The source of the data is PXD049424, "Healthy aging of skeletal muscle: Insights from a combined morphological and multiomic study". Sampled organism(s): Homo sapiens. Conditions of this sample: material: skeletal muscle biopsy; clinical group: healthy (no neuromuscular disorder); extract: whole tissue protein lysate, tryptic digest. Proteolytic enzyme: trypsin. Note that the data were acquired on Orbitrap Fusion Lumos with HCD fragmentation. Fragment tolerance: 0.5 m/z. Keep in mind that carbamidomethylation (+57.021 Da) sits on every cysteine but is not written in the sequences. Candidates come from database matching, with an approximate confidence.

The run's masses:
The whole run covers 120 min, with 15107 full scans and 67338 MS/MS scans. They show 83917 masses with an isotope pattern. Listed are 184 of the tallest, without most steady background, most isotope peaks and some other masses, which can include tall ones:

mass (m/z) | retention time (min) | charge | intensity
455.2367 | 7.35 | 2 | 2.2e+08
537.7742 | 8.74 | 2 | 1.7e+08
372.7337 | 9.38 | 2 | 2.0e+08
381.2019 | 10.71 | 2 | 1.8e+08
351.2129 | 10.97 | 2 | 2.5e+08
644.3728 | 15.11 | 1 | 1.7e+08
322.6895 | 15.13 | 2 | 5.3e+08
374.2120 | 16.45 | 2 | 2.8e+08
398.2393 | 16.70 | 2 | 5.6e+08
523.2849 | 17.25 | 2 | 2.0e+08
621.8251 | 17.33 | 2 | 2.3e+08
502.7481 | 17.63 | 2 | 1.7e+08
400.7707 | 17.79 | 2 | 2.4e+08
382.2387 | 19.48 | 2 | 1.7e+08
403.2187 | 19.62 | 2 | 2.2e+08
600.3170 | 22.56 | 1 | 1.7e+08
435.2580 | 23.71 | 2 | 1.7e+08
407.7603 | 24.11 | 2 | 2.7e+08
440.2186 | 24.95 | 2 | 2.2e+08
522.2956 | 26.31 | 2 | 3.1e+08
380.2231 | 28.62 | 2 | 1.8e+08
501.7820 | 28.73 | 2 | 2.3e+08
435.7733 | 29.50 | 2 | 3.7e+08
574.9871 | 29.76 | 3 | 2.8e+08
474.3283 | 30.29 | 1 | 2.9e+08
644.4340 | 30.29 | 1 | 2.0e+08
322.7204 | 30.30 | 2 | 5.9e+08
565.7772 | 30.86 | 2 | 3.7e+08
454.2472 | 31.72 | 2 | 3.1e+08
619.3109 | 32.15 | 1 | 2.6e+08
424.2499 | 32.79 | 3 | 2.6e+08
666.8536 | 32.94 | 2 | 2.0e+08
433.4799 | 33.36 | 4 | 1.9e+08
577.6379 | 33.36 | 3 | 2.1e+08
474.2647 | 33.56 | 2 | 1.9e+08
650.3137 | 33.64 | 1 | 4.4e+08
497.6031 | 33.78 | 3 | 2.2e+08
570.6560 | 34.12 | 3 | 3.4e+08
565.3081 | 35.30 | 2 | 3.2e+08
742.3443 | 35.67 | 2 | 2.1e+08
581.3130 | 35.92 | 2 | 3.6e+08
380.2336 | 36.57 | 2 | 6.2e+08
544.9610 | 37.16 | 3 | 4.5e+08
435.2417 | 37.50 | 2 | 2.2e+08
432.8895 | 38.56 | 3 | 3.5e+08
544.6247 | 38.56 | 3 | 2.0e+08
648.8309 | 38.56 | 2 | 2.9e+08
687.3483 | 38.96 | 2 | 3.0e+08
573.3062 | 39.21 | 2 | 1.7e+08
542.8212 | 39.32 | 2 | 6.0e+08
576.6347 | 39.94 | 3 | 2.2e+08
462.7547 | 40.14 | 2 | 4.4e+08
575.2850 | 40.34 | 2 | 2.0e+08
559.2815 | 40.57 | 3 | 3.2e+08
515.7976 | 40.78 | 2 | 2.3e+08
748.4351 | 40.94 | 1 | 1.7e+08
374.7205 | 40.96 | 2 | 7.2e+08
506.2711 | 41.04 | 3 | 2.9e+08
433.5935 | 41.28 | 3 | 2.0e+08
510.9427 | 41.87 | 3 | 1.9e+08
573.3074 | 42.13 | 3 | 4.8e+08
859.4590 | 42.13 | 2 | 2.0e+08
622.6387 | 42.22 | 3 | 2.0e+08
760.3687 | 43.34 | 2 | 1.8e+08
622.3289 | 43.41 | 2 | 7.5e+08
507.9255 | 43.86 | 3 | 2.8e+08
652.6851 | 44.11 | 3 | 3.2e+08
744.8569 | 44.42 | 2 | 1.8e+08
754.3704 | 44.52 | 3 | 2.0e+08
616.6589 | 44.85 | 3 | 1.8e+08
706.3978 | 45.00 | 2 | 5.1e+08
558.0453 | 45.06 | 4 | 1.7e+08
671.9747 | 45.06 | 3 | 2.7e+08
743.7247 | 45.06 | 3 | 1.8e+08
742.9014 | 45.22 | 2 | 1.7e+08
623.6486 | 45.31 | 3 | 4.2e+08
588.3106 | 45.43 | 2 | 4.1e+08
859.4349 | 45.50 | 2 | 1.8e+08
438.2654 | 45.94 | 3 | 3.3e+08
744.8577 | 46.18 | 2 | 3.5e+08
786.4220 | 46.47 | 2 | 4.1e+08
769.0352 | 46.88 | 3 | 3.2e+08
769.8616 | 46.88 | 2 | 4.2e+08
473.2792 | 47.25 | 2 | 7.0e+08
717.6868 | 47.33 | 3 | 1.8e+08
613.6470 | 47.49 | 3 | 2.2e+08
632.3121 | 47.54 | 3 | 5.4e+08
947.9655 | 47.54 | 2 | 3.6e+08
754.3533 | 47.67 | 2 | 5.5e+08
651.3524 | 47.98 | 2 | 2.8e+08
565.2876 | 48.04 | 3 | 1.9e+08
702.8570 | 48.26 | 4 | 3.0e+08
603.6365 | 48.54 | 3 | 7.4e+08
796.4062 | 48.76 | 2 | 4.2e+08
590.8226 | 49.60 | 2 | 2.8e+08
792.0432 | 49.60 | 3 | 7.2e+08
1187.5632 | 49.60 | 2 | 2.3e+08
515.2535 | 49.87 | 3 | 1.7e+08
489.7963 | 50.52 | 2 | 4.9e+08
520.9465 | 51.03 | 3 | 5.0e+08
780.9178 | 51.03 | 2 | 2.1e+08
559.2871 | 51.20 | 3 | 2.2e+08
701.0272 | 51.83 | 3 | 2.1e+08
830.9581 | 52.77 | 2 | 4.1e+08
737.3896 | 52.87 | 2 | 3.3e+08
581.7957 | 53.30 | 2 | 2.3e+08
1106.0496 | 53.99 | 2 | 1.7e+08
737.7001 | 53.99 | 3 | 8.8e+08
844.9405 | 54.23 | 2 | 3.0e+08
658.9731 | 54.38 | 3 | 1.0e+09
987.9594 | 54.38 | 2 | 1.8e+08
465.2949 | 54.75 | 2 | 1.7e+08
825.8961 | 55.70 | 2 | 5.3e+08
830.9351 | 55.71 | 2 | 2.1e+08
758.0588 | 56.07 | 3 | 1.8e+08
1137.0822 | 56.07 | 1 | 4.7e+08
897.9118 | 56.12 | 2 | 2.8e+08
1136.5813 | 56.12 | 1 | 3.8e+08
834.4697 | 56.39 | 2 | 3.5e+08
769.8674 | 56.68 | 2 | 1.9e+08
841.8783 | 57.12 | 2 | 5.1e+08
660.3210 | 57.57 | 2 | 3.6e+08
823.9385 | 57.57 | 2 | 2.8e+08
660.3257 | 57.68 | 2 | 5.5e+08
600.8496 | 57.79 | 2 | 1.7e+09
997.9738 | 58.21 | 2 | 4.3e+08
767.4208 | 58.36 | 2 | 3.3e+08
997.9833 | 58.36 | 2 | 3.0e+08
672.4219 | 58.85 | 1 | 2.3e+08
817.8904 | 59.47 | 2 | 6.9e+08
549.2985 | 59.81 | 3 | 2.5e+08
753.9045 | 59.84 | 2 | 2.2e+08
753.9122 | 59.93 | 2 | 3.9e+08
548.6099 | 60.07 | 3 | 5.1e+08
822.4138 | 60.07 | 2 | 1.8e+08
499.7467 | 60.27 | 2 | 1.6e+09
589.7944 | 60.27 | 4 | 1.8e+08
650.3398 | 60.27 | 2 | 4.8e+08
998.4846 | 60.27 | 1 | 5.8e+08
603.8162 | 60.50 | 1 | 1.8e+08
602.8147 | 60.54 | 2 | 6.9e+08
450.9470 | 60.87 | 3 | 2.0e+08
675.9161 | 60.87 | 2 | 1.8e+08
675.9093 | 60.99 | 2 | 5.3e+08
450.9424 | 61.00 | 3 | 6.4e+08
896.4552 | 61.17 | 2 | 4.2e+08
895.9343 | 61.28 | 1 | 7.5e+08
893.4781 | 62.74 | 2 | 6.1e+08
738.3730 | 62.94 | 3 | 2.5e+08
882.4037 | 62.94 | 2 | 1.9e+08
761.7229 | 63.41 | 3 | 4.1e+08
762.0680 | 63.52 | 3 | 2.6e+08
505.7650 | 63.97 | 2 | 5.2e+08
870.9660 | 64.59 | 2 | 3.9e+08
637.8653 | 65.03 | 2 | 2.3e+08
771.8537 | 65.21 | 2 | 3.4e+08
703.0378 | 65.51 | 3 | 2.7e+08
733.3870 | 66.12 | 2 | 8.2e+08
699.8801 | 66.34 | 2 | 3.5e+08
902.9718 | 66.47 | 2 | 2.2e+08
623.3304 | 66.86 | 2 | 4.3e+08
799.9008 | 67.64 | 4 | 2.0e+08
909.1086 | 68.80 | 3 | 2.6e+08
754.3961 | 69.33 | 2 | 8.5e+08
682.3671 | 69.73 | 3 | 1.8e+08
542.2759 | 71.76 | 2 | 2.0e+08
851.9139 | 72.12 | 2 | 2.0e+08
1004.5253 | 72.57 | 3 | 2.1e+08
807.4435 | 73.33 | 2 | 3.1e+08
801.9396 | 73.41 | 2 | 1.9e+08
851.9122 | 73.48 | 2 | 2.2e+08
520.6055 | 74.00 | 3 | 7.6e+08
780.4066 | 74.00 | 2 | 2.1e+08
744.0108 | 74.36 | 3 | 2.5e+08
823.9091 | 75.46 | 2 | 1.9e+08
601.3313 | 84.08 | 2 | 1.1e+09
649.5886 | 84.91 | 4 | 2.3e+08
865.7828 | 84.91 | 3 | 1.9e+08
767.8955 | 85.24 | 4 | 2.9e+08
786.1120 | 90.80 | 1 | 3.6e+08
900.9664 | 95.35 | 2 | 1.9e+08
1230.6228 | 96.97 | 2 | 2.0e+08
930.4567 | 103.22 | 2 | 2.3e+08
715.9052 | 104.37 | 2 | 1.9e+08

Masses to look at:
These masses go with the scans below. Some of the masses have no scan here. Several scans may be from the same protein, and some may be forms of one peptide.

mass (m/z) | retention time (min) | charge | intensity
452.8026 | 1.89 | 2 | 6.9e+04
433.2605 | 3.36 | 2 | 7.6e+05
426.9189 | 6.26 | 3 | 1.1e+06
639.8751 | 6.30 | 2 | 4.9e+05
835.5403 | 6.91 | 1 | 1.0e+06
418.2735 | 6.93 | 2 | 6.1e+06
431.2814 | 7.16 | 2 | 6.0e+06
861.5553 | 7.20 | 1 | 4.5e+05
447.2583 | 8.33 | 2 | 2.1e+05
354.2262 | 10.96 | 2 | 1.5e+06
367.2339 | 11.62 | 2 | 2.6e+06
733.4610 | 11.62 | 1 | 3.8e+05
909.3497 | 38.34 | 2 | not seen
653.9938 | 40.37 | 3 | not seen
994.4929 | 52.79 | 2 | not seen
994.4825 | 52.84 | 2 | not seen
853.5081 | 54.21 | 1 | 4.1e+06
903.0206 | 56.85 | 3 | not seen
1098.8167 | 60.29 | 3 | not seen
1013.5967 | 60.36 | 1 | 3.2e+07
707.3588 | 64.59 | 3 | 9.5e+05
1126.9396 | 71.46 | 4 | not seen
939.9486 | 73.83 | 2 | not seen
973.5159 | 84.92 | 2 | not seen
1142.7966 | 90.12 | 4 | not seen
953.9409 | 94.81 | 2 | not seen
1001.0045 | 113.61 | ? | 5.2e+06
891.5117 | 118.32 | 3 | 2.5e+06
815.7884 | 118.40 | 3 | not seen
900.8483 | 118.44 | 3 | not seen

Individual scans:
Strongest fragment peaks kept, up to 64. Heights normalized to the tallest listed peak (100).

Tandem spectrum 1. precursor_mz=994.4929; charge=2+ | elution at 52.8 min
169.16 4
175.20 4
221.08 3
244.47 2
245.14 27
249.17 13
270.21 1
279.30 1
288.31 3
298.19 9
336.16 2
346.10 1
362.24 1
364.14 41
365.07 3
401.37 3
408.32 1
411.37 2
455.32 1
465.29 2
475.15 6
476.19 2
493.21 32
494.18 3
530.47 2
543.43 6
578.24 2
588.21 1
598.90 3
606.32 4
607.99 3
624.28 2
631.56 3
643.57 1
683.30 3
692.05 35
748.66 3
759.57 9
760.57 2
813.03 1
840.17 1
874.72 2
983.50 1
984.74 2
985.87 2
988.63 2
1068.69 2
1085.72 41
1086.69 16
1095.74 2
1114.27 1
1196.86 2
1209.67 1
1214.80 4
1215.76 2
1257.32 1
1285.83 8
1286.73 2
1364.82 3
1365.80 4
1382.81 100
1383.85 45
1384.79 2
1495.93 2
Labelled peaks:
m/z 175.20: y1
m/z 288.31: y2
m/z 401.37: y3
m/z 631.56: y5
m/z 759.57: y6
m/z 1085.72: y9
m/z 543.43: y9(2+)
m/z 1214.80: y10
m/z 607.99: y10(2+)
m/z 1285.83: y11
m/z 1382.81: y12
m/z 692.05: y12(2+)
m/z 748.66: y13(2+)
m/z 249.17: b2
m/z 364.14: b3
m/z 493.21: b4
m/z 606.32: b5
m/z 1068.69: y9-NH3
m/z 598.90: y10-H2O(2+)
m/z 1364.82: y12-H2O
m/z 1365.80: y12-NH3
m/z 475.15: b4-H2O
m/z 221.08: a2
m/z 465.29: a4
m/z 578.24: a5
m/z 365.07: b3 M+1
m/z 476.19: b4-H2O M+1
m/z 494.18: b4 M+1
m/z 760.57: y6 M+1
m/z 1086.69: y9 M+1
m/z 1215.76: y10 M+1
m/z 1286.73: y11 M+1
m/z 1383.85: y12 M+1
Top candidate: [Formyl]-GYDEIPAEPNDKTEILR
ID confidence: likely
Could also be: none in contention
Source protein: Titin (TTN, Q8WZ42), if the peptide is right

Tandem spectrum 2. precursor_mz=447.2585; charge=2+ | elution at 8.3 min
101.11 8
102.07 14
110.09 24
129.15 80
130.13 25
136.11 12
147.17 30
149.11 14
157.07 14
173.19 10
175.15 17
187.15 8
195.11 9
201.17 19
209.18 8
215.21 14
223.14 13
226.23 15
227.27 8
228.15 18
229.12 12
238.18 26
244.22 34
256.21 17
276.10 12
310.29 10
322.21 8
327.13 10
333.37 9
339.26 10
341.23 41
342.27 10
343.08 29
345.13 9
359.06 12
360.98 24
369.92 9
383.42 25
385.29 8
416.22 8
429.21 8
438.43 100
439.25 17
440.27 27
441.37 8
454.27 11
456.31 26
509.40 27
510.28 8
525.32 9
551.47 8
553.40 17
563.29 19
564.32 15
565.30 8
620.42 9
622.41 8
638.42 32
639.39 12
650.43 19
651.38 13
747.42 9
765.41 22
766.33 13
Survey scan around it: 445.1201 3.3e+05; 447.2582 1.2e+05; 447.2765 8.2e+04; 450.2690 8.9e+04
Labelled peaks:
m/z 147.17: y1
m/z 244.22: y2
m/z 341.23: y3
m/z 509.40: y5
m/z 638.42: y6
m/z 157.07: b1
m/z 256.21: b2
m/z 385.29: b3
m/z 456.31: b4
m/z 553.40: b5
m/z 650.43: b6
m/z 747.42: b7
m/z 226.23: y2-H2O
m/z 620.42: y6-H2O
m/z 238.18: b2-H2O
m/z 129.15: a1
m/z 228.15: a2
m/z 622.41: a6
m/z 510.28: y5 M+1
m/z 639.39: y6 M+1
Top candidate: [Formyl]-KVEAPPPK
ID confidence: possible
Could also be: none in contention
Source protein: Titin (TTN, Q8WZ42), if the peptide is right

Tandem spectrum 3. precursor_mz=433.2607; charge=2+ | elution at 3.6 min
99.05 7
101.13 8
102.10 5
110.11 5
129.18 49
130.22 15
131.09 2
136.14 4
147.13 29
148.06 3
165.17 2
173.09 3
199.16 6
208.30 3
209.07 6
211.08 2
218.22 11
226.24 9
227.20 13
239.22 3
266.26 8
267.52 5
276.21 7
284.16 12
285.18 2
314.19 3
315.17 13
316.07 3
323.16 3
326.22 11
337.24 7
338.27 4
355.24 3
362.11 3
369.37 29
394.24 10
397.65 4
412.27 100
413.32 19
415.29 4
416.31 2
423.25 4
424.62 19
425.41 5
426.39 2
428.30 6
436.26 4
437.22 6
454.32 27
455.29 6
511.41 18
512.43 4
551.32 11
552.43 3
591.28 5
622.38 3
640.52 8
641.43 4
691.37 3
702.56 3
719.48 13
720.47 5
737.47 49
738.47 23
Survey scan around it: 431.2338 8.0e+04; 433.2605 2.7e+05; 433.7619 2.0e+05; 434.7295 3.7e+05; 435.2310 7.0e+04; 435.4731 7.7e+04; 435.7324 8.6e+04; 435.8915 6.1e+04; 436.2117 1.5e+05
Labelled peaks:
m/z 147.13: y1
m/z 218.22: y2
m/z 315.17: y3
m/z 412.27: y4
m/z 511.41: y5
m/z 737.47: y7
m/z 369.37: y7(2+)
m/z 226.24: b2
m/z 355.24: b3
m/z 454.32: b4
m/z 551.32: b5
m/z 719.48: b7
m/z 129.18: y1-H2O
m/z 394.24: y4-H2O
m/z 622.38: y6-H2O
m/z 337.24: b3-H2O
m/z 436.26: b4-H2O
m/z 437.22: b4-NH3
m/z 101.13: a1
m/z 424.62: p-H2O(2+)
m/z 413.32: y4 M+1
m/z 455.29: b4 M+1
m/z 512.43: y5 M+1
m/z 552.43: b5 M+1
m/z 738.47: y7 M+1
Top candidate: KPEVPPAK
ID confidence: confident
Could also be: none in contention
Source protein: Titin (TTN, Q8WZ42)

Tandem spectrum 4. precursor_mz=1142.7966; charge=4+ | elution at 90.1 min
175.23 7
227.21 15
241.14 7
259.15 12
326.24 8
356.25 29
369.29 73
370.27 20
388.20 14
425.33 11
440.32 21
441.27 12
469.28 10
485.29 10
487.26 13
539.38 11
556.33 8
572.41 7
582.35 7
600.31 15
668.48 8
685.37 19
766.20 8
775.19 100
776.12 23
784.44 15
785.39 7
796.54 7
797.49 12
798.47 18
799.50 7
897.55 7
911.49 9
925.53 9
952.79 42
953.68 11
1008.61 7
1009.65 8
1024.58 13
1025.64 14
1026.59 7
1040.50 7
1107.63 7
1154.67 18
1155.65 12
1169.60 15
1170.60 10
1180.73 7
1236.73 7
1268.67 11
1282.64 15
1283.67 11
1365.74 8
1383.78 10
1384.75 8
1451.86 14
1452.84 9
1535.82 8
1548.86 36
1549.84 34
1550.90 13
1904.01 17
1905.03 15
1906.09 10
Labelled peaks:
m/z 175.23: y1
m/z 369.29: y3
m/z 440.32: y4
m/z 539.38: y5
m/z 668.48: y6
m/z 797.49: y7
m/z 1025.64: y9
m/z 1154.67: y10
m/z 1451.86: y13
m/z 1548.86: y14
m/z 775.19: y14(2+)
m/z 1904.01: y17
m/z 952.79: y17(2+)
m/z 259.15: b2
m/z 388.20: b3
m/z 487.26: b4
m/z 600.31: b5
m/z 796.54: b7
m/z 925.53: b8
m/z 1024.58: b9
m/z 1383.78: b12
m/z 1008.61: y9-NH3
m/z 1535.82: y27-H2O(2+)
m/z 241.14: b2-H2O
m/z 469.28: b4-H2O
m/z 582.35: b5-H2O
m/z 1107.63: b10-H2O
m/z 1236.73: b11-H2O
m/z 1365.74: b12-H2O
m/z 572.41: a5
m/z 897.55: a8
m/z 370.27: y3 M+1
m/z 1026.59: y9 M+1
m/z 1155.65: y10 M+1
m/z 1384.75: b12 M+1
m/z 1452.84: y13 M+1
m/z 1549.84: y14 M+1
m/z 1905.03: y17 M+1
Top candidate: EEEVLPVEVTEEPEEEPISEEEIPEEPPSIEEVEEVAPPR
ID confidence: confident
Could also be: none in contention
Source protein: Titin (TTN, Q8WZ42)

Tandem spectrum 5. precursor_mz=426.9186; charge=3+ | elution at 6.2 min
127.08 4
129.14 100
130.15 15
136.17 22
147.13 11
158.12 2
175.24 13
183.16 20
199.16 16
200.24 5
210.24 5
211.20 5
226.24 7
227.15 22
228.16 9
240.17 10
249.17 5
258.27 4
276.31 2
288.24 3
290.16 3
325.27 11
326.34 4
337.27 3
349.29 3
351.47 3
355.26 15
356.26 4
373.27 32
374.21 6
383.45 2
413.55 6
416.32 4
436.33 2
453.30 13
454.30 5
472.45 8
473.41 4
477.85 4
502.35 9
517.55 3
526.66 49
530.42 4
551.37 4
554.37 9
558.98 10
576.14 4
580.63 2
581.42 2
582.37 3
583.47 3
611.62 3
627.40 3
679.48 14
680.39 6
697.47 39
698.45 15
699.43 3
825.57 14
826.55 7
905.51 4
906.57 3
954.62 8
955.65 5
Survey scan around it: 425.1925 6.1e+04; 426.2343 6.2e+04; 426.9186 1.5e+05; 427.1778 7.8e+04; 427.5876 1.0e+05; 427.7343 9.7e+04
Labelled peaks:
m/z 147.13: y1
m/z 276.31: y2
m/z 373.27: y3
m/z 472.45: y4
m/z 697.47: y6
m/z 349.29: y6(2+)
m/z 825.57: y7
m/z 413.55: y7(2+)
m/z 954.62: y8
m/z 477.85: y8(2+)
m/z 526.66: y9(2+)
m/z 576.14: y10(2+)
m/z 325.27: b3
m/z 679.48: b6
m/z 502.35: b9(2+)
m/z 129.14: y1-H2O
m/z 258.27: y2-H2O
m/z 355.26: y3-H2O
m/z 210.24: b2-H2O
m/z 211.20: b2-NH3
m/z 436.33: b4-H2O
m/z 374.21: y3 M+1
m/z 698.45: y6 M+1
m/z 826.55: y7 M+1
m/z 955.65: y8 M+1
Top candidate: KVPEKPQVPEK
ID confidence: confident
Could also be: none in contention
Source protein: Titin (TTN, Q8WZ42)

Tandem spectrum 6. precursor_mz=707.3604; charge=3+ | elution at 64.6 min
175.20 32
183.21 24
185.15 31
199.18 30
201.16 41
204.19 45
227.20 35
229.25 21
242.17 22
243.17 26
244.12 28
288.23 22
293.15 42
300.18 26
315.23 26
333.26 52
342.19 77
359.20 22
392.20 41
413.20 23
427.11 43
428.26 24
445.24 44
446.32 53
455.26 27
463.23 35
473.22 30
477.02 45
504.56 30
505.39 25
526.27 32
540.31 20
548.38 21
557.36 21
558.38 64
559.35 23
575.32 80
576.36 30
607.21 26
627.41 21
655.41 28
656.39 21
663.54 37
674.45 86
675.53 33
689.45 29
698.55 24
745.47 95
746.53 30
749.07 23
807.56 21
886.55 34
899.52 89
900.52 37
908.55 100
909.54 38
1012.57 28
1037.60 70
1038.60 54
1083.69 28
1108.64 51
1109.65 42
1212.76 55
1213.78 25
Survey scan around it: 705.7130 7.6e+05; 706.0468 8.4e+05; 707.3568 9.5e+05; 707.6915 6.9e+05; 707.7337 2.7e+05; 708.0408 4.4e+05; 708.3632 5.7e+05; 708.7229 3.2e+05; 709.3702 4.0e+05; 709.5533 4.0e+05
Labelled peaks:
m/z 204.19: y2
m/z 333.26: y3
m/z 446.32: y4
m/z 575.32: y5
m/z 288.23: y5(2+)
m/z 674.45: y6
m/z 745.47: y7
m/z 908.55: y8
m/z 1037.60: y9
m/z 1108.64: y10
m/z 242.17: b2
m/z 558.38: b5
m/z 655.41: b6
m/z 899.52: b8
m/z 1012.57: b9
m/z 1083.69: b10
m/z 1212.76: b11
m/z 607.21: b11(2+)
m/z 315.23: y3-H2O
m/z 557.36: y5-H2O
m/z 540.31: b5-H2O
m/z 627.41: a6
m/z 559.35: b5 M+1
m/z 576.36: y5 M+1
m/z 675.53: y6 M+1
m/z 746.53: y7 M+1
m/z 900.52: b8 M+1
m/z 909.54: y8 M+1
m/z 1038.60: y9 M+1
m/z 1109.65: y10 M+1
m/z 1213.78: b11 M+1
Top candidate: IKNAMPEDIAEYAVEIEGK
ID confidence: confident
Could also be: none in contention
Source protein: Titin (TTN, Q8WZ42)

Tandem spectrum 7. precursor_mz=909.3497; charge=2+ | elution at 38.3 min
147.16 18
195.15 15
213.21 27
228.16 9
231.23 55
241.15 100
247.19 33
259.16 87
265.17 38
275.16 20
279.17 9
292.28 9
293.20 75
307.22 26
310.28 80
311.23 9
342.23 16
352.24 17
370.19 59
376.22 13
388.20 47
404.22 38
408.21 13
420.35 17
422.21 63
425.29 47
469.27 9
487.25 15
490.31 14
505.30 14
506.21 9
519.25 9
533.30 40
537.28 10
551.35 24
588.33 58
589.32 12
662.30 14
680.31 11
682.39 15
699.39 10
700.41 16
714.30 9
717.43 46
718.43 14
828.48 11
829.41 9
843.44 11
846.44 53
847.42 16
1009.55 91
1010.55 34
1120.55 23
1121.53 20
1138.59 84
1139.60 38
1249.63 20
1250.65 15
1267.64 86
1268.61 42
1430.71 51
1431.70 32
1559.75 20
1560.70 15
Labelled peaks:
m/z 147.16: y1
m/z 310.28: y2
m/z 425.29: y3
m/z 588.33: y4
m/z 717.43: y5
m/z 846.44: y6
m/z 1009.55: y7
m/z 505.30: y7(2+)
m/z 1138.59: y8
m/z 1267.64: y9
m/z 1430.71: y10
m/z 1559.75: y11
m/z 259.16: b2
m/z 388.20: b3
m/z 551.35: b4
m/z 680.31: b5
m/z 292.28: y2-H2O
m/z 293.20: y2-NH3
m/z 408.21: y3-NH3
m/z 699.39: y5-H2O
m/z 700.41: y5-NH3
m/z 828.48: y6-H2O
m/z 1120.55: y8-H2O
m/z 1249.63: y9-H2O
m/z 241.15: b2-H2O
m/z 370.19: b3-H2O
m/z 533.30: b4-H2O
m/z 662.30: b5-H2O
m/z 231.23: a2
m/z 589.32: y4 M+1
m/z 718.43: y5 M+1
m/z 847.42: y6 M+1
m/z 1010.55: y7 M+1
m/z 1139.60: y8 M+1
m/z 1250.65: y9-H2O M+1
m/z 1268.61: y9 M+1
m/z 1431.70: y10 M+1
m/z 1560.70: y11 M+1
Top candidate: EEEYEEYEEYDYK
ID confidence: confident
Could also be: none in contention
Source protein: Titin (TTN, Q8WZ42)

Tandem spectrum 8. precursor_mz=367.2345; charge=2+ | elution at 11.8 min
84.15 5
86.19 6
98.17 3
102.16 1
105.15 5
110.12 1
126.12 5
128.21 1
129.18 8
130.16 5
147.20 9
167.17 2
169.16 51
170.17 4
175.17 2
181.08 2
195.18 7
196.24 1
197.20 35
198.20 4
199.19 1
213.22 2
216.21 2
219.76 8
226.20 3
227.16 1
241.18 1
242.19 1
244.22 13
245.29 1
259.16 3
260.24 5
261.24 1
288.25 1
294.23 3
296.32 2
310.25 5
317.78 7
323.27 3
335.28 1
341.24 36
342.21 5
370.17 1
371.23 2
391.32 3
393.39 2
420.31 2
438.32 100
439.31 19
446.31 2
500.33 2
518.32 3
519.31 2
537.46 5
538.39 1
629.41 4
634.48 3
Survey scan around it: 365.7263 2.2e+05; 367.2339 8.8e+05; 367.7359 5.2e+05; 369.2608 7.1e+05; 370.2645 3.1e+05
Labelled peaks:
m/z 147.20: y1
m/z 244.22: y2
m/z 341.24: y3
m/z 438.32: y4
m/z 219.76: y4(2+)
m/z 537.46: y5
m/z 634.48: y6
m/z 317.78: y6(2+)
m/z 197.20: b2
m/z 129.18: y1-H2O
m/z 226.20: y2-H2O
m/z 323.27: y3-H2O
m/z 420.31: y4-H2O
m/z 169.16: a2
m/z 439.31: y4 M+1
m/z 538.39: y5 M+1
Top candidate: VPVPPPK
ID confidence: confident
Could also be: none in contention
Source protein: Titin (TTN, Q8WZ42)

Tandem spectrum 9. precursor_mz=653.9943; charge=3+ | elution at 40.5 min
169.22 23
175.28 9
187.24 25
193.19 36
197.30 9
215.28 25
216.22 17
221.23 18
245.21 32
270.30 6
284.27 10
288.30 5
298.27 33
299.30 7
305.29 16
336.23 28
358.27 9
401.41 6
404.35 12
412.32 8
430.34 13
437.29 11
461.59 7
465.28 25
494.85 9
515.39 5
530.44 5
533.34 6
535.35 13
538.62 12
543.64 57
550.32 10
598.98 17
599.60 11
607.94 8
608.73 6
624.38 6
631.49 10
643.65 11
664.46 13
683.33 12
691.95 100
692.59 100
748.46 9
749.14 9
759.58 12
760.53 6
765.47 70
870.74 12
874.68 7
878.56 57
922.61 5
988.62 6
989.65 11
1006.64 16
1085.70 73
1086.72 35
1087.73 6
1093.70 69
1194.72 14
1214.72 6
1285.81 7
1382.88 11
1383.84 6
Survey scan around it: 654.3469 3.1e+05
Labelled peaks:
m/z 175.28: y1
m/z 288.30: y2
m/z 401.41: y3
m/z 530.44: y4
m/z 631.49: y5
m/z 759.58: y6
m/z 874.68: y7
m/z 988.62: y8
m/z 494.85: y8(2+)
m/z 1085.70: y9
m/z 543.64: y9(2+)
m/z 1214.72: y10
m/z 607.94: y10(2+)
m/z 1285.81: y11
m/z 643.65: y11(2+)
m/z 1382.88: y12
m/z 691.95: y12(2+)
m/z 748.46: y13(2+)
m/z 870.74: y15(2+)
m/z 221.23: b2
m/z 336.23: b3
m/z 465.28: b4
m/z 270.30: y2-H2O
m/z 598.98: y10-H2O(2+)
m/z 193.19: a2
m/z 437.29: a4
m/z 550.32: a5
m/z 760.53: y6 M+1
m/z 1086.72: y9 M+1
m/z 1383.84: y12 M+1
Top candidate: GYDEIPAEPNDKTEILR
ID confidence: confident
Could also be: none in contention
Source protein: Titin (TTN, Q8WZ42)

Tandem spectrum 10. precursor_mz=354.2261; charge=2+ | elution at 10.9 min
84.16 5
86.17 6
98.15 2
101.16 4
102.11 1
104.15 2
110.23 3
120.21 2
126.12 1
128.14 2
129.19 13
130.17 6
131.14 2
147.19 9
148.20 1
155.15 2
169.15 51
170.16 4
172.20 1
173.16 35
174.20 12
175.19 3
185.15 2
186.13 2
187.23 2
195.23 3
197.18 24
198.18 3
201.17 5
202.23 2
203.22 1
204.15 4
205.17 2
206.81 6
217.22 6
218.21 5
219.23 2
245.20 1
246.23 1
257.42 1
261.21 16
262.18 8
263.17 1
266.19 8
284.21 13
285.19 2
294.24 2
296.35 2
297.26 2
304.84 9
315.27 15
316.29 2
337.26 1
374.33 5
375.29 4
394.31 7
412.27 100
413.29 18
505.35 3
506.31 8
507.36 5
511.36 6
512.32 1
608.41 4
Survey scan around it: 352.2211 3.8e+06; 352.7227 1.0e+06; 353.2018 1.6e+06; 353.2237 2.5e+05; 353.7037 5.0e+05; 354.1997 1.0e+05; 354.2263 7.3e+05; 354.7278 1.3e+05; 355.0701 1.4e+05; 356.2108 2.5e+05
Labelled peaks:
m/z 147.19: y1
m/z 218.21: y2
m/z 315.27: y3
m/z 412.27: y4
m/z 511.36: y5
m/z 608.41: y6
m/z 304.84: y6(2+)
m/z 197.18: b2
m/z 129.19: y1-H2O
m/z 201.17: y2-NH3
m/z 394.31: y4-H2O
m/z 169.15: a2
m/z 413.29: y4 M+1
m/z 512.32: y5 M+1
Top candidate: VPVPPAK
ID confidence: confident
Could also be: none in contention
Source protein: Titin (TTN, Q8WZ42)

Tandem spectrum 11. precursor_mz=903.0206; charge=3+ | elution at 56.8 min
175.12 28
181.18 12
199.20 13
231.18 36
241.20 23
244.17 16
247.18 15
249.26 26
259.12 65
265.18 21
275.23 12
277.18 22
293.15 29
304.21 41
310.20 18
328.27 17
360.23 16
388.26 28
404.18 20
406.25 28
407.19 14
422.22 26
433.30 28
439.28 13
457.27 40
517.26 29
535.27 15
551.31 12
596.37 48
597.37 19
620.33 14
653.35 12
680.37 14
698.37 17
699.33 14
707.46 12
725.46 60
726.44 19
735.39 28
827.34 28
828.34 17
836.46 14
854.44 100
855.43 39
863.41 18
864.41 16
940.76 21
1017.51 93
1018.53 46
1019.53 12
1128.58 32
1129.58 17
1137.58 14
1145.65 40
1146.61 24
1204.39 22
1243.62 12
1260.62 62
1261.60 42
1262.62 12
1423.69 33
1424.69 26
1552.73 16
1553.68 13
Labelled peaks:
m/z 175.12: y1
m/z 304.21: y2
m/z 433.30: y3
m/z 596.37: y4
m/z 725.46: y5
m/z 854.44: y6
m/z 1017.51: y7
m/z 1145.65: y8
m/z 1260.62: y9
m/z 1423.69: y10
m/z 1552.73: y11
m/z 940.76: y14(2+)
m/z 277.18: b2
m/z 406.25: b3
m/z 535.27: b4
m/z 698.37: b5
m/z 827.34: b6
m/z 1137.58: b17(2+)
m/z 707.46: y5-H2O
m/z 1243.62: y9-NH3
m/z 388.26: b3-H2O
m/z 517.26: b4-H2O
m/z 680.37: b5-H2O
m/z 249.26: a2
m/z 836.46: y6-H2O or b13-H2O(2+)
m/z 1128.58: b17-H2O(2+) or y8-NH3
m/z 597.37: y4 M+1
m/z 726.44: y5 M+1
m/z 828.34: b6 M+1
m/z 855.43: y6 M+1
m/z 1018.53: y7 M+1
m/z 1146.61: y8 M+1
m/z 1261.60: y9 M+1
m/z 1424.69: y10 M+1
m/z 1553.68: y11 M+1
Top candidate: EFEEYEPTEEYDQYEEYEER with an M+1 precursor
ID confidence: likely
Could also be: EFEEYEPTEEYDQ[Deamidated]YEEYEER (unlikely)
A deamidated peptide is hard to tell from a heavier isotope of the unmodified one.
Source protein: Titin (TTN, Q8WZ42)

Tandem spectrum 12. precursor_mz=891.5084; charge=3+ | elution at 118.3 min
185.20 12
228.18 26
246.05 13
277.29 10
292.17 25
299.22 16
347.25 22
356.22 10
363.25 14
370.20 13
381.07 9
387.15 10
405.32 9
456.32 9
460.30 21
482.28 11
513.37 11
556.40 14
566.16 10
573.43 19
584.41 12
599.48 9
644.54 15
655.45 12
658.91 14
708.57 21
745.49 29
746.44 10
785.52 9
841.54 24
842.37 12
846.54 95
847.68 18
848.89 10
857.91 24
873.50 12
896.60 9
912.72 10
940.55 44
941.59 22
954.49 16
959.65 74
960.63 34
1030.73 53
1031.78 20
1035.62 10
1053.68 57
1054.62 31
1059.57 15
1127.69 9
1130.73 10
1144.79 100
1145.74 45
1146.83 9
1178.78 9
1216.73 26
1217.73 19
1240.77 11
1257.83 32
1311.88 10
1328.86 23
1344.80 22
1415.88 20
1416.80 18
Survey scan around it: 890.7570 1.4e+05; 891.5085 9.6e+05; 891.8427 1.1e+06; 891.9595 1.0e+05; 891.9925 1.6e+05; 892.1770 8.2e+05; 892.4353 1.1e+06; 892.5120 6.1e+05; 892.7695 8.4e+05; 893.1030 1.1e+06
Labelled peaks:
m/z 347.25: y3
m/z 460.30: y4
m/z 573.43: y5
m/z 644.54: y6
m/z 745.49: y7
m/z 846.54: y8
m/z 959.65: y9
m/z 1030.73: y10
m/z 1144.79: y11
m/z 1257.83: y12
m/z 1328.86: y13
m/z 228.18: b2
m/z 456.32: b4
m/z 584.41: b5
m/z 655.45: b6
m/z 841.54: b8
m/z 940.55: b9
m/z 1053.68: b10
m/z 1216.73: b11
m/z 1344.80: b12
m/z 1415.88: b13
m/z 708.57: b13(2+)
m/z 1127.69: y11-NH3
m/z 1240.77: y12-NH3
m/z 1311.88: y13-NH3
m/z 1035.62: b10-H2O
m/z 556.40: y5-NH3 or a5
m/z 746.44: y7 M+1
m/z 842.37: b8 M+1
m/z 847.68: y8 M+1
m/z 941.59: b9 M+1
m/z 960.63: y9 M+1
m/z 1031.78: y10 M+1
m/z 1054.62: b10 M+1
m/z 1145.74: y11 M+1
m/z 1217.73: b11 M+1
m/z 1416.80: b13 M+1
Top candidate: VKLDQAGEVLYQALNAITTAILTVK
ID confidence: confident
Could also be: none in contention
Source protein: Titin (TTN, Q8WZ42)

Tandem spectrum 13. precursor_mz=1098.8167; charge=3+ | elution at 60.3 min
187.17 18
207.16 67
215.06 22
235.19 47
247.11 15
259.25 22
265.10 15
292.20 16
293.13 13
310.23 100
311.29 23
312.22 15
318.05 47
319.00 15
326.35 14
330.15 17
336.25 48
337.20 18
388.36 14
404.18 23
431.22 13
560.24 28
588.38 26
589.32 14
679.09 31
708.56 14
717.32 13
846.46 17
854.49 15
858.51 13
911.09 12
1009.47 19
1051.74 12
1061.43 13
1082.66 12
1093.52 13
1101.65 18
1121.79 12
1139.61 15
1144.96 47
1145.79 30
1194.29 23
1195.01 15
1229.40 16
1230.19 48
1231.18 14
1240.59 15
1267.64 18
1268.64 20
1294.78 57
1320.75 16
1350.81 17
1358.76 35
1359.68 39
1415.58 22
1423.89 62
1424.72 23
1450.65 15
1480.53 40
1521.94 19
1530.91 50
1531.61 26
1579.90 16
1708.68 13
Against scan 7, this peptide measures about 1476.74 Da heavier. The peaks in common include that scan's y2, y4, y5, y6, y7 and y9.
Labelled peaks:
m/z 310.23: y2
m/z 588.38: y4
m/z 717.32: y5
m/z 846.46: y6
m/z 1009.47: y7
m/z 1267.64: y9
m/z 1101.65: y16(2+)
m/z 1144.96: y17(2+)
m/z 1230.19: y19(2+)
m/z 1294.78: y20(2+)
m/z 1423.89: y22(2+)
m/z 1480.53: y23(2+)
m/z 1530.91: y24(2+)
m/z 235.19: b2
m/z 336.25: b3
m/z 1093.52: b10
m/z 292.20: y2-H2O
m/z 1521.94: y24-H2O(2+)
m/z 431.22: b4-H2O
m/z 560.24: b5-H2O
m/z 207.16: a2
Top candidate: AYTLEEEAVSVQ[Deamidated]REEEYEEYEEYDYK
ID confidence: likely
Could also be: none in contention
Source protein: Titin (TTN, Q8WZ42), if the peptide is right

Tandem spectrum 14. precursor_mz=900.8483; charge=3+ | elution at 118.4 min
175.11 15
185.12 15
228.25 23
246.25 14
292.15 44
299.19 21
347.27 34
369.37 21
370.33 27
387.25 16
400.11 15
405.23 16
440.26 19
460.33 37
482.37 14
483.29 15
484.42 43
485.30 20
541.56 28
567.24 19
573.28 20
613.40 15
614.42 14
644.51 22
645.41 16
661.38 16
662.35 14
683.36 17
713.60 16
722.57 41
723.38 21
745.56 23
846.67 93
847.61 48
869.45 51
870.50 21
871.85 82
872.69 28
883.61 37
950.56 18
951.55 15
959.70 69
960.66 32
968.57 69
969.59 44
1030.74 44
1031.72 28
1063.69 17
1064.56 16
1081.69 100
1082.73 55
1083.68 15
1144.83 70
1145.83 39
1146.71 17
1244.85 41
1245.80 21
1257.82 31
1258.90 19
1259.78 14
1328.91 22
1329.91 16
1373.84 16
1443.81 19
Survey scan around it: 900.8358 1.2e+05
Labelled peaks:
m/z 246.25: y2
m/z 347.27: y3
m/z 460.33: y4
m/z 644.51: y6
m/z 745.56: y7
m/z 846.67: y8
m/z 959.70: y9
m/z 1030.74: y10
m/z 1144.83: y11
m/z 1257.82: y12
m/z 1328.91: y13
m/z 369.37: b3
m/z 185.12: b3(2+)
m/z 484.42: b4
m/z 683.36: b6
m/z 869.45: b8
m/z 968.57: b9
m/z 1081.69: b10
m/z 541.56: b10(2+)
m/z 1244.85: b11
m/z 1443.81: b13
m/z 722.57: b13(2+)
m/z 871.85: b16(2+)
m/z 950.56: b9-H2O
m/z 1063.69: b10-H2O
m/z 713.60: b13-H2O(2+)
m/z 228.25: a2 or y2-H2O
m/z 847.61: y8 M+1
m/z 870.50: b8 M+1
m/z 960.66: y9 M+1
m/z 969.59: b9 M+1
m/z 1031.72: y10 M+1
m/z 1082.73: b10 M+1
m/z 1145.83: y11 M+1
m/z 1245.80: b11 M+1
m/z 1258.90: y12 M+1
m/z 1329.91: y13 M+1
Top candidate: [Formyl]-VKLDQAGEVLYQALNAITTAILTVK
ID confidence: possible
Could also be: none in contention
Source protein: Titin (TTN, Q8WZ42), if the peptide is right

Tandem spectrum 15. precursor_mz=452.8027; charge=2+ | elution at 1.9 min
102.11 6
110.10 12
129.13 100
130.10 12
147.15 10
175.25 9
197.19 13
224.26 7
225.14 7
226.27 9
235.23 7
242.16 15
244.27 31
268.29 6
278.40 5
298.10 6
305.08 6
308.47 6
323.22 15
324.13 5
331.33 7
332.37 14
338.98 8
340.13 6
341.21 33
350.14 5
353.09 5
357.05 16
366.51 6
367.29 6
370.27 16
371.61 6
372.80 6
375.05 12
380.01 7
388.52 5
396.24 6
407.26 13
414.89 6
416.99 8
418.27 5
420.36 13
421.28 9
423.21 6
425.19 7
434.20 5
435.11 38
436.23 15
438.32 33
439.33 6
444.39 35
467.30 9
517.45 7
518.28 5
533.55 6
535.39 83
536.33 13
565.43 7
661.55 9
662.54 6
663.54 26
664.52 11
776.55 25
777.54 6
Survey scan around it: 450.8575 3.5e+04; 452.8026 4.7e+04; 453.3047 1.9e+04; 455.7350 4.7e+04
Labelled peaks:
m/z 147.15: y1
m/z 244.27: y2
m/z 341.21: y3
m/z 438.32: y4
m/z 535.39: y5
m/z 268.29: y5(2+)
m/z 663.54: y6
m/z 332.37: y6(2+)
m/z 776.55: y7
m/z 242.16: b2
m/z 370.27: b3
m/z 467.30: b4
m/z 661.55: b6
m/z 129.13: y1-H2O
m/z 226.27: y2-H2O
m/z 323.22: y3-H2O
m/z 224.26: b2-H2O
m/z 439.33: y4 M+1
m/z 536.33: y5 M+1
m/z 664.52: y6 M+1
m/z 777.54: y7 M+1
Top candidate: KLKPPPPK
ID confidence: confident
Could also be: none in contention
Source protein: Titin (TTN, Q8WZ42)

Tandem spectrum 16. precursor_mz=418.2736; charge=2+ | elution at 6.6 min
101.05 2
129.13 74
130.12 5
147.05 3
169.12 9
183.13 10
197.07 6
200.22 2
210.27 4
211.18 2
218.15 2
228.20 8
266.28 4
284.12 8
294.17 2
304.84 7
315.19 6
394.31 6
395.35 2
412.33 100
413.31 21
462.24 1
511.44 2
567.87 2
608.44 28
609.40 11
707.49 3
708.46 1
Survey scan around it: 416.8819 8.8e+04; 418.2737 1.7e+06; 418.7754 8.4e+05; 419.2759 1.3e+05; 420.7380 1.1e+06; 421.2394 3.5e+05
Relative to scan 10, the neutral mass is about 128.10 Da heavier. Recurring here: scan 10's y1, y2, y3, y4, y5, y6 and y6(2+).
Labelled peaks:
m/z 147.05: y1
m/z 218.15: y2
m/z 315.19: y3
m/z 412.33: y4
m/z 511.44: y5
m/z 608.44: y6
m/z 304.84: y6(2+)
m/z 707.49: y7
m/z 228.20: b2
m/z 129.13: y1-H2O
m/z 394.31: y4-H2O
m/z 210.27: b2-H2O
m/z 101.05: a1
m/z 413.31: y4 M+1
m/z 609.40: y6 M+1
m/z 708.46: y7 M+1
Top candidate: KVPVPPAK
ID confidence: confident
Could also be: none in contention
Source protein: Titin (TTN, Q8WZ42)

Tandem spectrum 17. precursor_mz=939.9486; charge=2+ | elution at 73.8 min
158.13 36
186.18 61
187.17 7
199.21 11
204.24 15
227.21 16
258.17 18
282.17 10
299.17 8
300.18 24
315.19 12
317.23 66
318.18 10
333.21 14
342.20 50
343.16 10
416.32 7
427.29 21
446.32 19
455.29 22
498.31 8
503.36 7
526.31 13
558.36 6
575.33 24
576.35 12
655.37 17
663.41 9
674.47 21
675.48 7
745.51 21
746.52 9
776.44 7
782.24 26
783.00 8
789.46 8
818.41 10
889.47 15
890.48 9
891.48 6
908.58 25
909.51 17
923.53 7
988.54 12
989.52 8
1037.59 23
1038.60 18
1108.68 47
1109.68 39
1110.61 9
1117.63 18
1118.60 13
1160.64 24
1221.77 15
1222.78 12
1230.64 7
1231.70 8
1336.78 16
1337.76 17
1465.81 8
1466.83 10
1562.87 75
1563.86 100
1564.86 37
Relative to scan 6, this peptide measures about 241.18 Da lighter. Recurring here: that scan's y3, y4, y5, y6, y7, y8, y9 and y10. Shifted by that mass: that scan's b5 to 317.23 (b3 here).
Labelled peaks:
m/z 204.24: y2
m/z 333.21: y3
m/z 446.32: y4
m/z 575.33: y5
m/z 674.47: y6
m/z 745.51: y7
m/z 908.58: y8
m/z 1037.59: y9
m/z 1108.68: y10
m/z 1221.77: y11
m/z 1336.78: y12
m/z 1465.81: y13
m/z 1562.87: y14
m/z 782.24: y14(2+)
m/z 186.18: b2
m/z 317.23: b3
m/z 315.19: y3-H2O
m/z 558.36: y5-NH3
m/z 299.17: b3-H2O
m/z 300.18: b3-NH3
m/z 526.31: b5-NH3
m/z 1117.63: b10-NH3
m/z 158.13: a2
m/z 576.35: y5 M+1
m/z 675.48: y6 M+1
m/z 746.52: y7 M+1
m/z 909.51: y8 M+1
m/z 1038.60: y9 M+1
m/z 1109.68: y10 M+1
m/z 1118.60: b10-NH3 M+1
m/z 1222.78: y11 M+1
m/z 1337.76: y12 M+1
Top candidate: NAMPEDIAEYAVEIEGK
ID confidence: confident
Could also be: none in contention
Source protein: Titin (TTN, Q8WZ42)

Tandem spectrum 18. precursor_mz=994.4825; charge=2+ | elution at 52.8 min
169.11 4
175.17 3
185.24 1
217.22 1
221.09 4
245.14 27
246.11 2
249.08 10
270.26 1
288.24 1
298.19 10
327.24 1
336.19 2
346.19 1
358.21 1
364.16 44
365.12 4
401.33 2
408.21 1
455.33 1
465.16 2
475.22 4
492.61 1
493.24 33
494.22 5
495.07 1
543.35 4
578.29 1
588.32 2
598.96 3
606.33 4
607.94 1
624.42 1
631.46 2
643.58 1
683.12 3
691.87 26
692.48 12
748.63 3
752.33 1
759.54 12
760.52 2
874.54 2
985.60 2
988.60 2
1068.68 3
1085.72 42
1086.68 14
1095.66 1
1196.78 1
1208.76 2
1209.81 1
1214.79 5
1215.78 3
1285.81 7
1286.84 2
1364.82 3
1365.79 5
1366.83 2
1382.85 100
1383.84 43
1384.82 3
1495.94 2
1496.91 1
Against scan 9, the neutral mass is about 27.99 Da heavier. Recurring here: scan 9's y7, y9, y9(2+), y10, y11, y12, y12(2+) and y13(2+). Shifted by that mass: that scan's b2 to 249.08, b3 to 364.16, b4 to 493.24.
Labelled peaks:
m/z 175.17: y1
m/z 288.24: y2
m/z 401.33: y3
m/z 631.46: y5
m/z 759.54: y6
m/z 874.54: y7
m/z 1085.72: y9
m/z 543.35: y9(2+)
m/z 1214.79: y10
m/z 1285.81: y11
m/z 1382.85: y12
m/z 691.87: y12(2+)
m/z 1495.94: y13
m/z 748.63: y13(2+)
m/z 249.08: b2
m/z 364.16: b3
m/z 493.24: b4
m/z 606.33: b5
m/z 1068.68: y9-NH3
m/z 598.96: y10-H2O(2+)
m/z 1364.82: y12-H2O
m/z 1365.79: y12-NH3
m/z 683.12: y12-H2O(2+)
m/z 346.19: b3-H2O
m/z 475.22: b4-H2O
m/z 588.32: b5-H2O
m/z 221.09: a2
m/z 465.16: a4
m/z 365.12: b3 M+1
m/z 494.22: b4 M+1
m/z 760.52: y6 M+1
m/z 1086.68: y9 M+1
m/z 1215.78: y10 M+1
m/z 1286.84: y11 M+1
m/z 1366.83: y12-NH3 M+1
m/z 1383.84: y12 M+1
m/z 1496.91: y13 M+1
Top candidate: [Formyl]-GYDEIPAEPNDKTEILR
ID confidence: probable
Could also be: none in contention
Source protein: Titin (TTN, Q8WZ42)

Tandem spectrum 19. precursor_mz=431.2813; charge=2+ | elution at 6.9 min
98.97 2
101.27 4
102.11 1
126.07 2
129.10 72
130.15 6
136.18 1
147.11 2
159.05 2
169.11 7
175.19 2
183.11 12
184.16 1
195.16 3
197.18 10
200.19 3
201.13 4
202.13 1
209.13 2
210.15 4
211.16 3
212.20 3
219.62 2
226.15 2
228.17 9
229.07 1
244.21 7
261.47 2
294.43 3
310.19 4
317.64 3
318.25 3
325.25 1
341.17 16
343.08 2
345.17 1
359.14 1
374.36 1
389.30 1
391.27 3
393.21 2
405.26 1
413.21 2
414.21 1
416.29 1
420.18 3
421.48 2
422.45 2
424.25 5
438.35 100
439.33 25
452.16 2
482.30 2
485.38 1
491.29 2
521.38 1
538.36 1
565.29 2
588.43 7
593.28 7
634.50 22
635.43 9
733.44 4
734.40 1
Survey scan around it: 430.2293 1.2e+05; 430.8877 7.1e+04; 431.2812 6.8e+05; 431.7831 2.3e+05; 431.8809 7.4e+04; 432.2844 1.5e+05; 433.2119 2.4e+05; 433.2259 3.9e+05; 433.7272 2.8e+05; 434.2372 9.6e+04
Relative to scan 8, the neutral mass is about 128.09 Da heavier. Recurring here: that scan's y1, y2, y3, y4, y4(2+) and y6.
Labelled peaks:
m/z 147.11: y1
m/z 244.21: y2
m/z 341.17: y3
m/z 438.35: y4
m/z 219.62: y4(2+)
m/z 634.50: y6
m/z 733.44: y7
m/z 228.17: b2
m/z 424.25: b4
m/z 129.10: y1-H2O
m/z 226.15: y2-H2O
m/z 210.15: b2-H2O
m/z 200.19: a2
m/z 439.33: y4 M+1
m/z 635.43: y6 M+1
m/z 734.40: y7 M+1
Top candidate: KVPVPPPK
ID confidence: confident
Could also be: none in contention
Source protein: Titin (TTN, Q8WZ42)

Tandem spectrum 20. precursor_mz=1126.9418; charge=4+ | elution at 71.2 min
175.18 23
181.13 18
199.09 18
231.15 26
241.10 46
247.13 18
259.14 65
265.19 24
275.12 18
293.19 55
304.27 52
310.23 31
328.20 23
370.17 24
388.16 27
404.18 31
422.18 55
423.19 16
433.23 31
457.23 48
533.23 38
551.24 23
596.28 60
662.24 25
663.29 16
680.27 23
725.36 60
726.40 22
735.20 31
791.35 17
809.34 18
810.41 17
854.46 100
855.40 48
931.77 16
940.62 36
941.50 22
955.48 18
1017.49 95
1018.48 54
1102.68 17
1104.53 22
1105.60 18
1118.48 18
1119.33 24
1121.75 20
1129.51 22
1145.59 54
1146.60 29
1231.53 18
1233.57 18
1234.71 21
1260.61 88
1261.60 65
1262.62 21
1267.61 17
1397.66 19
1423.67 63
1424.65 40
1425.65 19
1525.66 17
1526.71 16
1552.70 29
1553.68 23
Relative to scan 7, the neutral mass is about 2687.05 Da heavier. The peaks in common include scan 7's b2, b3, b4 and b5.
Labelled peaks:
m/z 175.18: y1
m/z 304.27: y2
m/z 433.23: y3
m/z 596.28: y4
m/z 725.36: y5
m/z 854.46: y6
m/z 1017.49: y7
m/z 1145.59: y8
m/z 1260.61: y9
m/z 1423.67: y10
m/z 1552.70: y11
m/z 940.62: y14(2+)
m/z 259.14: b2
m/z 388.16: b3
m/z 551.24: b4
m/z 680.27: b5
m/z 809.34: b6
m/z 370.17: b3-H2O
m/z 533.23: b4-H2O
m/z 662.24: b5-H2O
m/z 791.35: b6-H2O
m/z 231.15: a2
m/z 726.40: y5 M+1
m/z 855.40: y6 M+1
m/z 1018.48: y7 M+1
m/z 1146.60: y8 M+1
m/z 1261.60: y9 M+1
m/z 1424.65: y10 M+1
m/z 1553.68: y11 M+1
Top candidate: EEEYEEYEEYDYKEFEEYEPTEEYDQYEEYEER
ID confidence: confident
Could also be: none in contention
Source protein: Titin (TTN, Q8WZ42)

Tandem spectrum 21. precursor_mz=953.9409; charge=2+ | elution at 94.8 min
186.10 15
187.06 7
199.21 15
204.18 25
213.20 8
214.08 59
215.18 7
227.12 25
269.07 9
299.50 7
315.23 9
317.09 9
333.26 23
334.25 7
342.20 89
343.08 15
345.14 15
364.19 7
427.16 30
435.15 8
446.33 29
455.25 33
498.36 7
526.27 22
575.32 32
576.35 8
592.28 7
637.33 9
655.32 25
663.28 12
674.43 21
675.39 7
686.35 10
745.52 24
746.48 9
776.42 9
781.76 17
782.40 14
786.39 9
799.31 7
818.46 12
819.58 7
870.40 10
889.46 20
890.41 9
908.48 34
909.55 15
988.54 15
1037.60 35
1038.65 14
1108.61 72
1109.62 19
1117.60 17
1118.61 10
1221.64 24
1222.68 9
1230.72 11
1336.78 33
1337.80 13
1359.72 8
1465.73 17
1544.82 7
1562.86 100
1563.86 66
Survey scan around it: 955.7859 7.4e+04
Compared with scan 17, the neutral mass is about 27.98 Da heavier. The peaks in common include scan 17's y7, y8, y9, y10, y11, y12, y13 and y14. Moved by the same mass: scan 17's b2 to 214.08, b3 to 345.14.
Labelled peaks:
m/z 204.18: y2
m/z 333.26: y3
m/z 446.33: y4
m/z 575.32: y5
m/z 674.43: y6
m/z 745.52: y7
m/z 908.48: y8
m/z 1037.60: y9
m/z 1108.61: y10
m/z 1221.64: y11
m/z 1336.78: y12
m/z 1465.73: y13
m/z 1562.86: y14
m/z 214.08: b2
m/z 345.14: b3
m/z 686.35: b6
m/z 799.31: b7
m/z 870.40: b8
m/z 315.23: y3-H2O
m/z 1544.82: y14-H2O
m/z 782.40: b7-NH3
m/z 186.10: a2
m/z 317.09: a3
m/z 576.35: y5 M+1
m/z 675.39: y6 M+1
m/z 746.48: y7 M+1
m/z 909.55: y8 M+1
m/z 1038.65: y9 M+1
m/z 1109.62: y10 M+1
m/z 1222.68: y11 M+1
m/z 1337.80: y12 M+1
m/z 1563.86: y14 M+1
Top candidate: [Formyl]-NAMPEDIAEYAVEIEGK
ID confidence: probable
Could also be: none in contention
Source protein: Titin (TTN, Q8WZ42)

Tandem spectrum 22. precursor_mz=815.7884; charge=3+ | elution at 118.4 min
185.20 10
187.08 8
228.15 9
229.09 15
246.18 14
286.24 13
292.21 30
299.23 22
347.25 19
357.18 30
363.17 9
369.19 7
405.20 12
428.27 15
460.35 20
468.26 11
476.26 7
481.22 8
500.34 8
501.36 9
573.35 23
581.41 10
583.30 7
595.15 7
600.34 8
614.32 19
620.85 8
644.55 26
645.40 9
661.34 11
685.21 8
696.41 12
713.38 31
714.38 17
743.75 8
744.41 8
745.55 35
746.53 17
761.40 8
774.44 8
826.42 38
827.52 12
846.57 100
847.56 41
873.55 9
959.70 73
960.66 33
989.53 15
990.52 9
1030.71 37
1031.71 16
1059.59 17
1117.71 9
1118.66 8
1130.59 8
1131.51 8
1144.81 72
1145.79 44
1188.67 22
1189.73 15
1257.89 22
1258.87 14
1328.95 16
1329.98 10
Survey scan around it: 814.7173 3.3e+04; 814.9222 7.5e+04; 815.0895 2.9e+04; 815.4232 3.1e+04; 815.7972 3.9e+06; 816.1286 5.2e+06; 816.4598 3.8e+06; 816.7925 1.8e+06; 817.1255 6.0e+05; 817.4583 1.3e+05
Against scan 12, the neutral mass is about 227.16 Da lighter. The peaks in common include that scan's y6, y7, y8, y9, y10, y11, y12 and y13. Moved by the same mass: that scan's b4 to 229.09 (b2 here), b5 to 357.18 (b3 here), b6 to 428.27 (b4 here), b8 to 614.32 (b6 here), b9 to 713.38 (b7 here).
Labelled peaks:
m/z 246.18: y2
m/z 347.25: y3
m/z 460.35: y4
m/z 573.35: y5
m/z 644.55: y6
m/z 745.55: y7
m/z 846.57: y8
m/z 959.70: y9
m/z 1030.71: y10
m/z 1144.81: y11
m/z 1257.89: y12
m/z 1328.95: y13
m/z 229.09: b2
m/z 357.18: b3
m/z 428.27: b4
m/z 614.32: b6
m/z 713.38: b7
m/z 826.42: b8
m/z 989.53: b9
m/z 1117.71: b10
m/z 1188.67: b11
m/z 595.15: b11(2+)
m/z 228.15: y2-H2O
m/z 468.26: b5-NH3
m/z 696.41: b7-NH3
m/z 645.40: y6 M+1
m/z 714.38: b7 M+1
m/z 746.53: y7 M+1
m/z 827.52: b8 M+1
m/z 847.56: y8 M+1
m/z 960.66: y9 M+1
m/z 990.52: b9 M+1
m/z 1031.71: y10 M+1
m/z 1145.79: y11 M+1
m/z 1189.73: b11 M+1
m/z 1258.87: y12 M+1
m/z 1329.98: y13 M+1
Top candidate: LDQAGEVLYQALNAITTAILTVK
ID confidence: confident
Could also be: none in contention
Source protein: Titin (TTN, Q8WZ42)

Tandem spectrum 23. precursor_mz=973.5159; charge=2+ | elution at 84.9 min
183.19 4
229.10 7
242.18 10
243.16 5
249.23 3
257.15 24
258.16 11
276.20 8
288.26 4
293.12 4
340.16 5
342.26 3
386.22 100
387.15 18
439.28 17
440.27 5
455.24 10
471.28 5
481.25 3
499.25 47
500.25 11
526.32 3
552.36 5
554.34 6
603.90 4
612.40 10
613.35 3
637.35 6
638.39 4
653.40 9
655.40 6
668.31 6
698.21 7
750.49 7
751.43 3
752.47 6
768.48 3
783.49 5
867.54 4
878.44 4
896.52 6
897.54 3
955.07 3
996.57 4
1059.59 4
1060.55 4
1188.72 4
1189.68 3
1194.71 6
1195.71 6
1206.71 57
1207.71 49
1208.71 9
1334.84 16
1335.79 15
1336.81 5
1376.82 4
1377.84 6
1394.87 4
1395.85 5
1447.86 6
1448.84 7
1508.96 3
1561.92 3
Labelled peaks:
m/z 276.20: y2
m/z 439.28: y3
m/z 552.36: y4
m/z 653.40: y5
m/z 752.47: y6
m/z 867.54: y7
m/z 996.57: y8
m/z 1206.71: y10
m/z 603.90: y10(2+)
m/z 1334.84: y11
m/z 1447.86: y12
m/z 257.15: b2
m/z 386.22: b3
m/z 499.25: b4
m/z 612.40: b5
m/z 1194.71: b10
m/z 1394.87: b12
m/z 1188.72: y10-H2O
m/z 481.25: b4-H2O
m/z 1376.82: b12-H2O
m/z 1377.84: b12-NH3
m/z 229.10: a2
m/z 471.28: a4
m/z 387.15: b3 M+1
m/z 440.27: y3 M+1
m/z 500.25: b4 M+1
m/z 613.35: b5 M+1
m/z 1195.71: b10 M+1
m/z 1207.71: y10 M+1
m/z 1335.79: y11 M+1
m/z 1395.85: b12 M+1
m/z 1448.84: y12 M+1
Top candidate: [Formyl]-EVELLKPIEDVTIYEK
ID confidence: probable
Could also be: none in contention
Source protein: Titin (TTN, Q8WZ42)

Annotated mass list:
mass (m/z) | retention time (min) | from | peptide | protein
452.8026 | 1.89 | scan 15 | KLKPPPPK | TTN
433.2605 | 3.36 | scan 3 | KPEVPPAK | TTN
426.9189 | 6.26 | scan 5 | KVPEKPQVPEK | TTN
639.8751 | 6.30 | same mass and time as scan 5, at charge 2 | KVPEKPQVPEK | TTN
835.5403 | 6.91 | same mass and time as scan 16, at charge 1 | KVPVPPAK | TTN
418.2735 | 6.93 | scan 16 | KVPVPPAK | TTN
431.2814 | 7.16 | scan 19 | KVPVPPPK | TTN
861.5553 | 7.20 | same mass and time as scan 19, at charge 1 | KVPVPPPK | TTN
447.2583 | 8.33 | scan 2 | [Formyl]-KVEAPPPK (uncertain) | TTN, if the peptide is right
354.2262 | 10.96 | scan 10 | VPVPPAK | TTN
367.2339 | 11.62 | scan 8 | VPVPPPK | TTN
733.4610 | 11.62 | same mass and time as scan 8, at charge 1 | VPVPPPK | TTN
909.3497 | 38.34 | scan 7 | EEEYEEYEEYDYK | TTN
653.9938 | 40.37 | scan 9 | GYDEIPAEPNDKTEILR | TTN
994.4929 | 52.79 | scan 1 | [Formyl]-GYDEIPAEPNDKTEILR (uncertain) | TTN, if the peptide is right
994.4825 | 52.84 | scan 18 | [Formyl]-GYDEIPAEPNDKTEILR | TTN
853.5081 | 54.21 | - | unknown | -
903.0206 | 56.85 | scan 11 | EFEEYEPTEEYDQYEEYEER with an M+1 precursor (uncertain) | TTN
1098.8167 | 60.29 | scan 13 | AYTLEEEAVSVQ[Deamidated]REEEYEEYEEYDYK (uncertain) | TTN, if the peptide is right
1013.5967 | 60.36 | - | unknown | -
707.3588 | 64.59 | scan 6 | IKNAMPEDIAEYAVEIEGK | TTN
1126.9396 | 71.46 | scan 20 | EEEYEEYEEYDYKEFEEYEPTEEYDQYEEYEER | TTN
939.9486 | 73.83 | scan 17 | NAMPEDIAEYAVEIEGK | TTN
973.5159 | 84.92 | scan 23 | [Formyl]-EVELLKPIEDVTIYEK | TTN
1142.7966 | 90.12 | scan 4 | EEEVLPVEVTEEPEEEPISEEEIPEEPPSIEEVEEVAPPR | TTN
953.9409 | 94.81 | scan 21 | [Formyl]-NAMPEDIAEYAVEIEGK | TTN
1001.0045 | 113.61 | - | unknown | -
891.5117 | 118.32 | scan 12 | VKLDQAGEVLYQALNAITTAILTVK | TTN
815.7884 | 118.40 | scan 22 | LDQAGEVLYQALNAITTAILTVK | TTN
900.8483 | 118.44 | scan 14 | [Formyl]-VKLDQAGEVLYQALNAITTAILTVK (only a guess) | TTN, if the peptide is right

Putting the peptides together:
- Scans 3, 4, 5, 6, 7, 8, 9, 10, 11, 12, 15, 16, 17, 18, 19, 20, 21, 22 and 23: 17 peptides of Titin (TTN, Q8WZ42). These scans cover residues 10669-10701, 10758-10765, 11156-11195, 11436-11443, 11464-11471, 11694-11701, 11834-11844, 12268-12284, 12293-12311, 12323-12338 and 12385-12409 of its 34350 residues. Scans 1, 2, 13 and 14 may belong here too.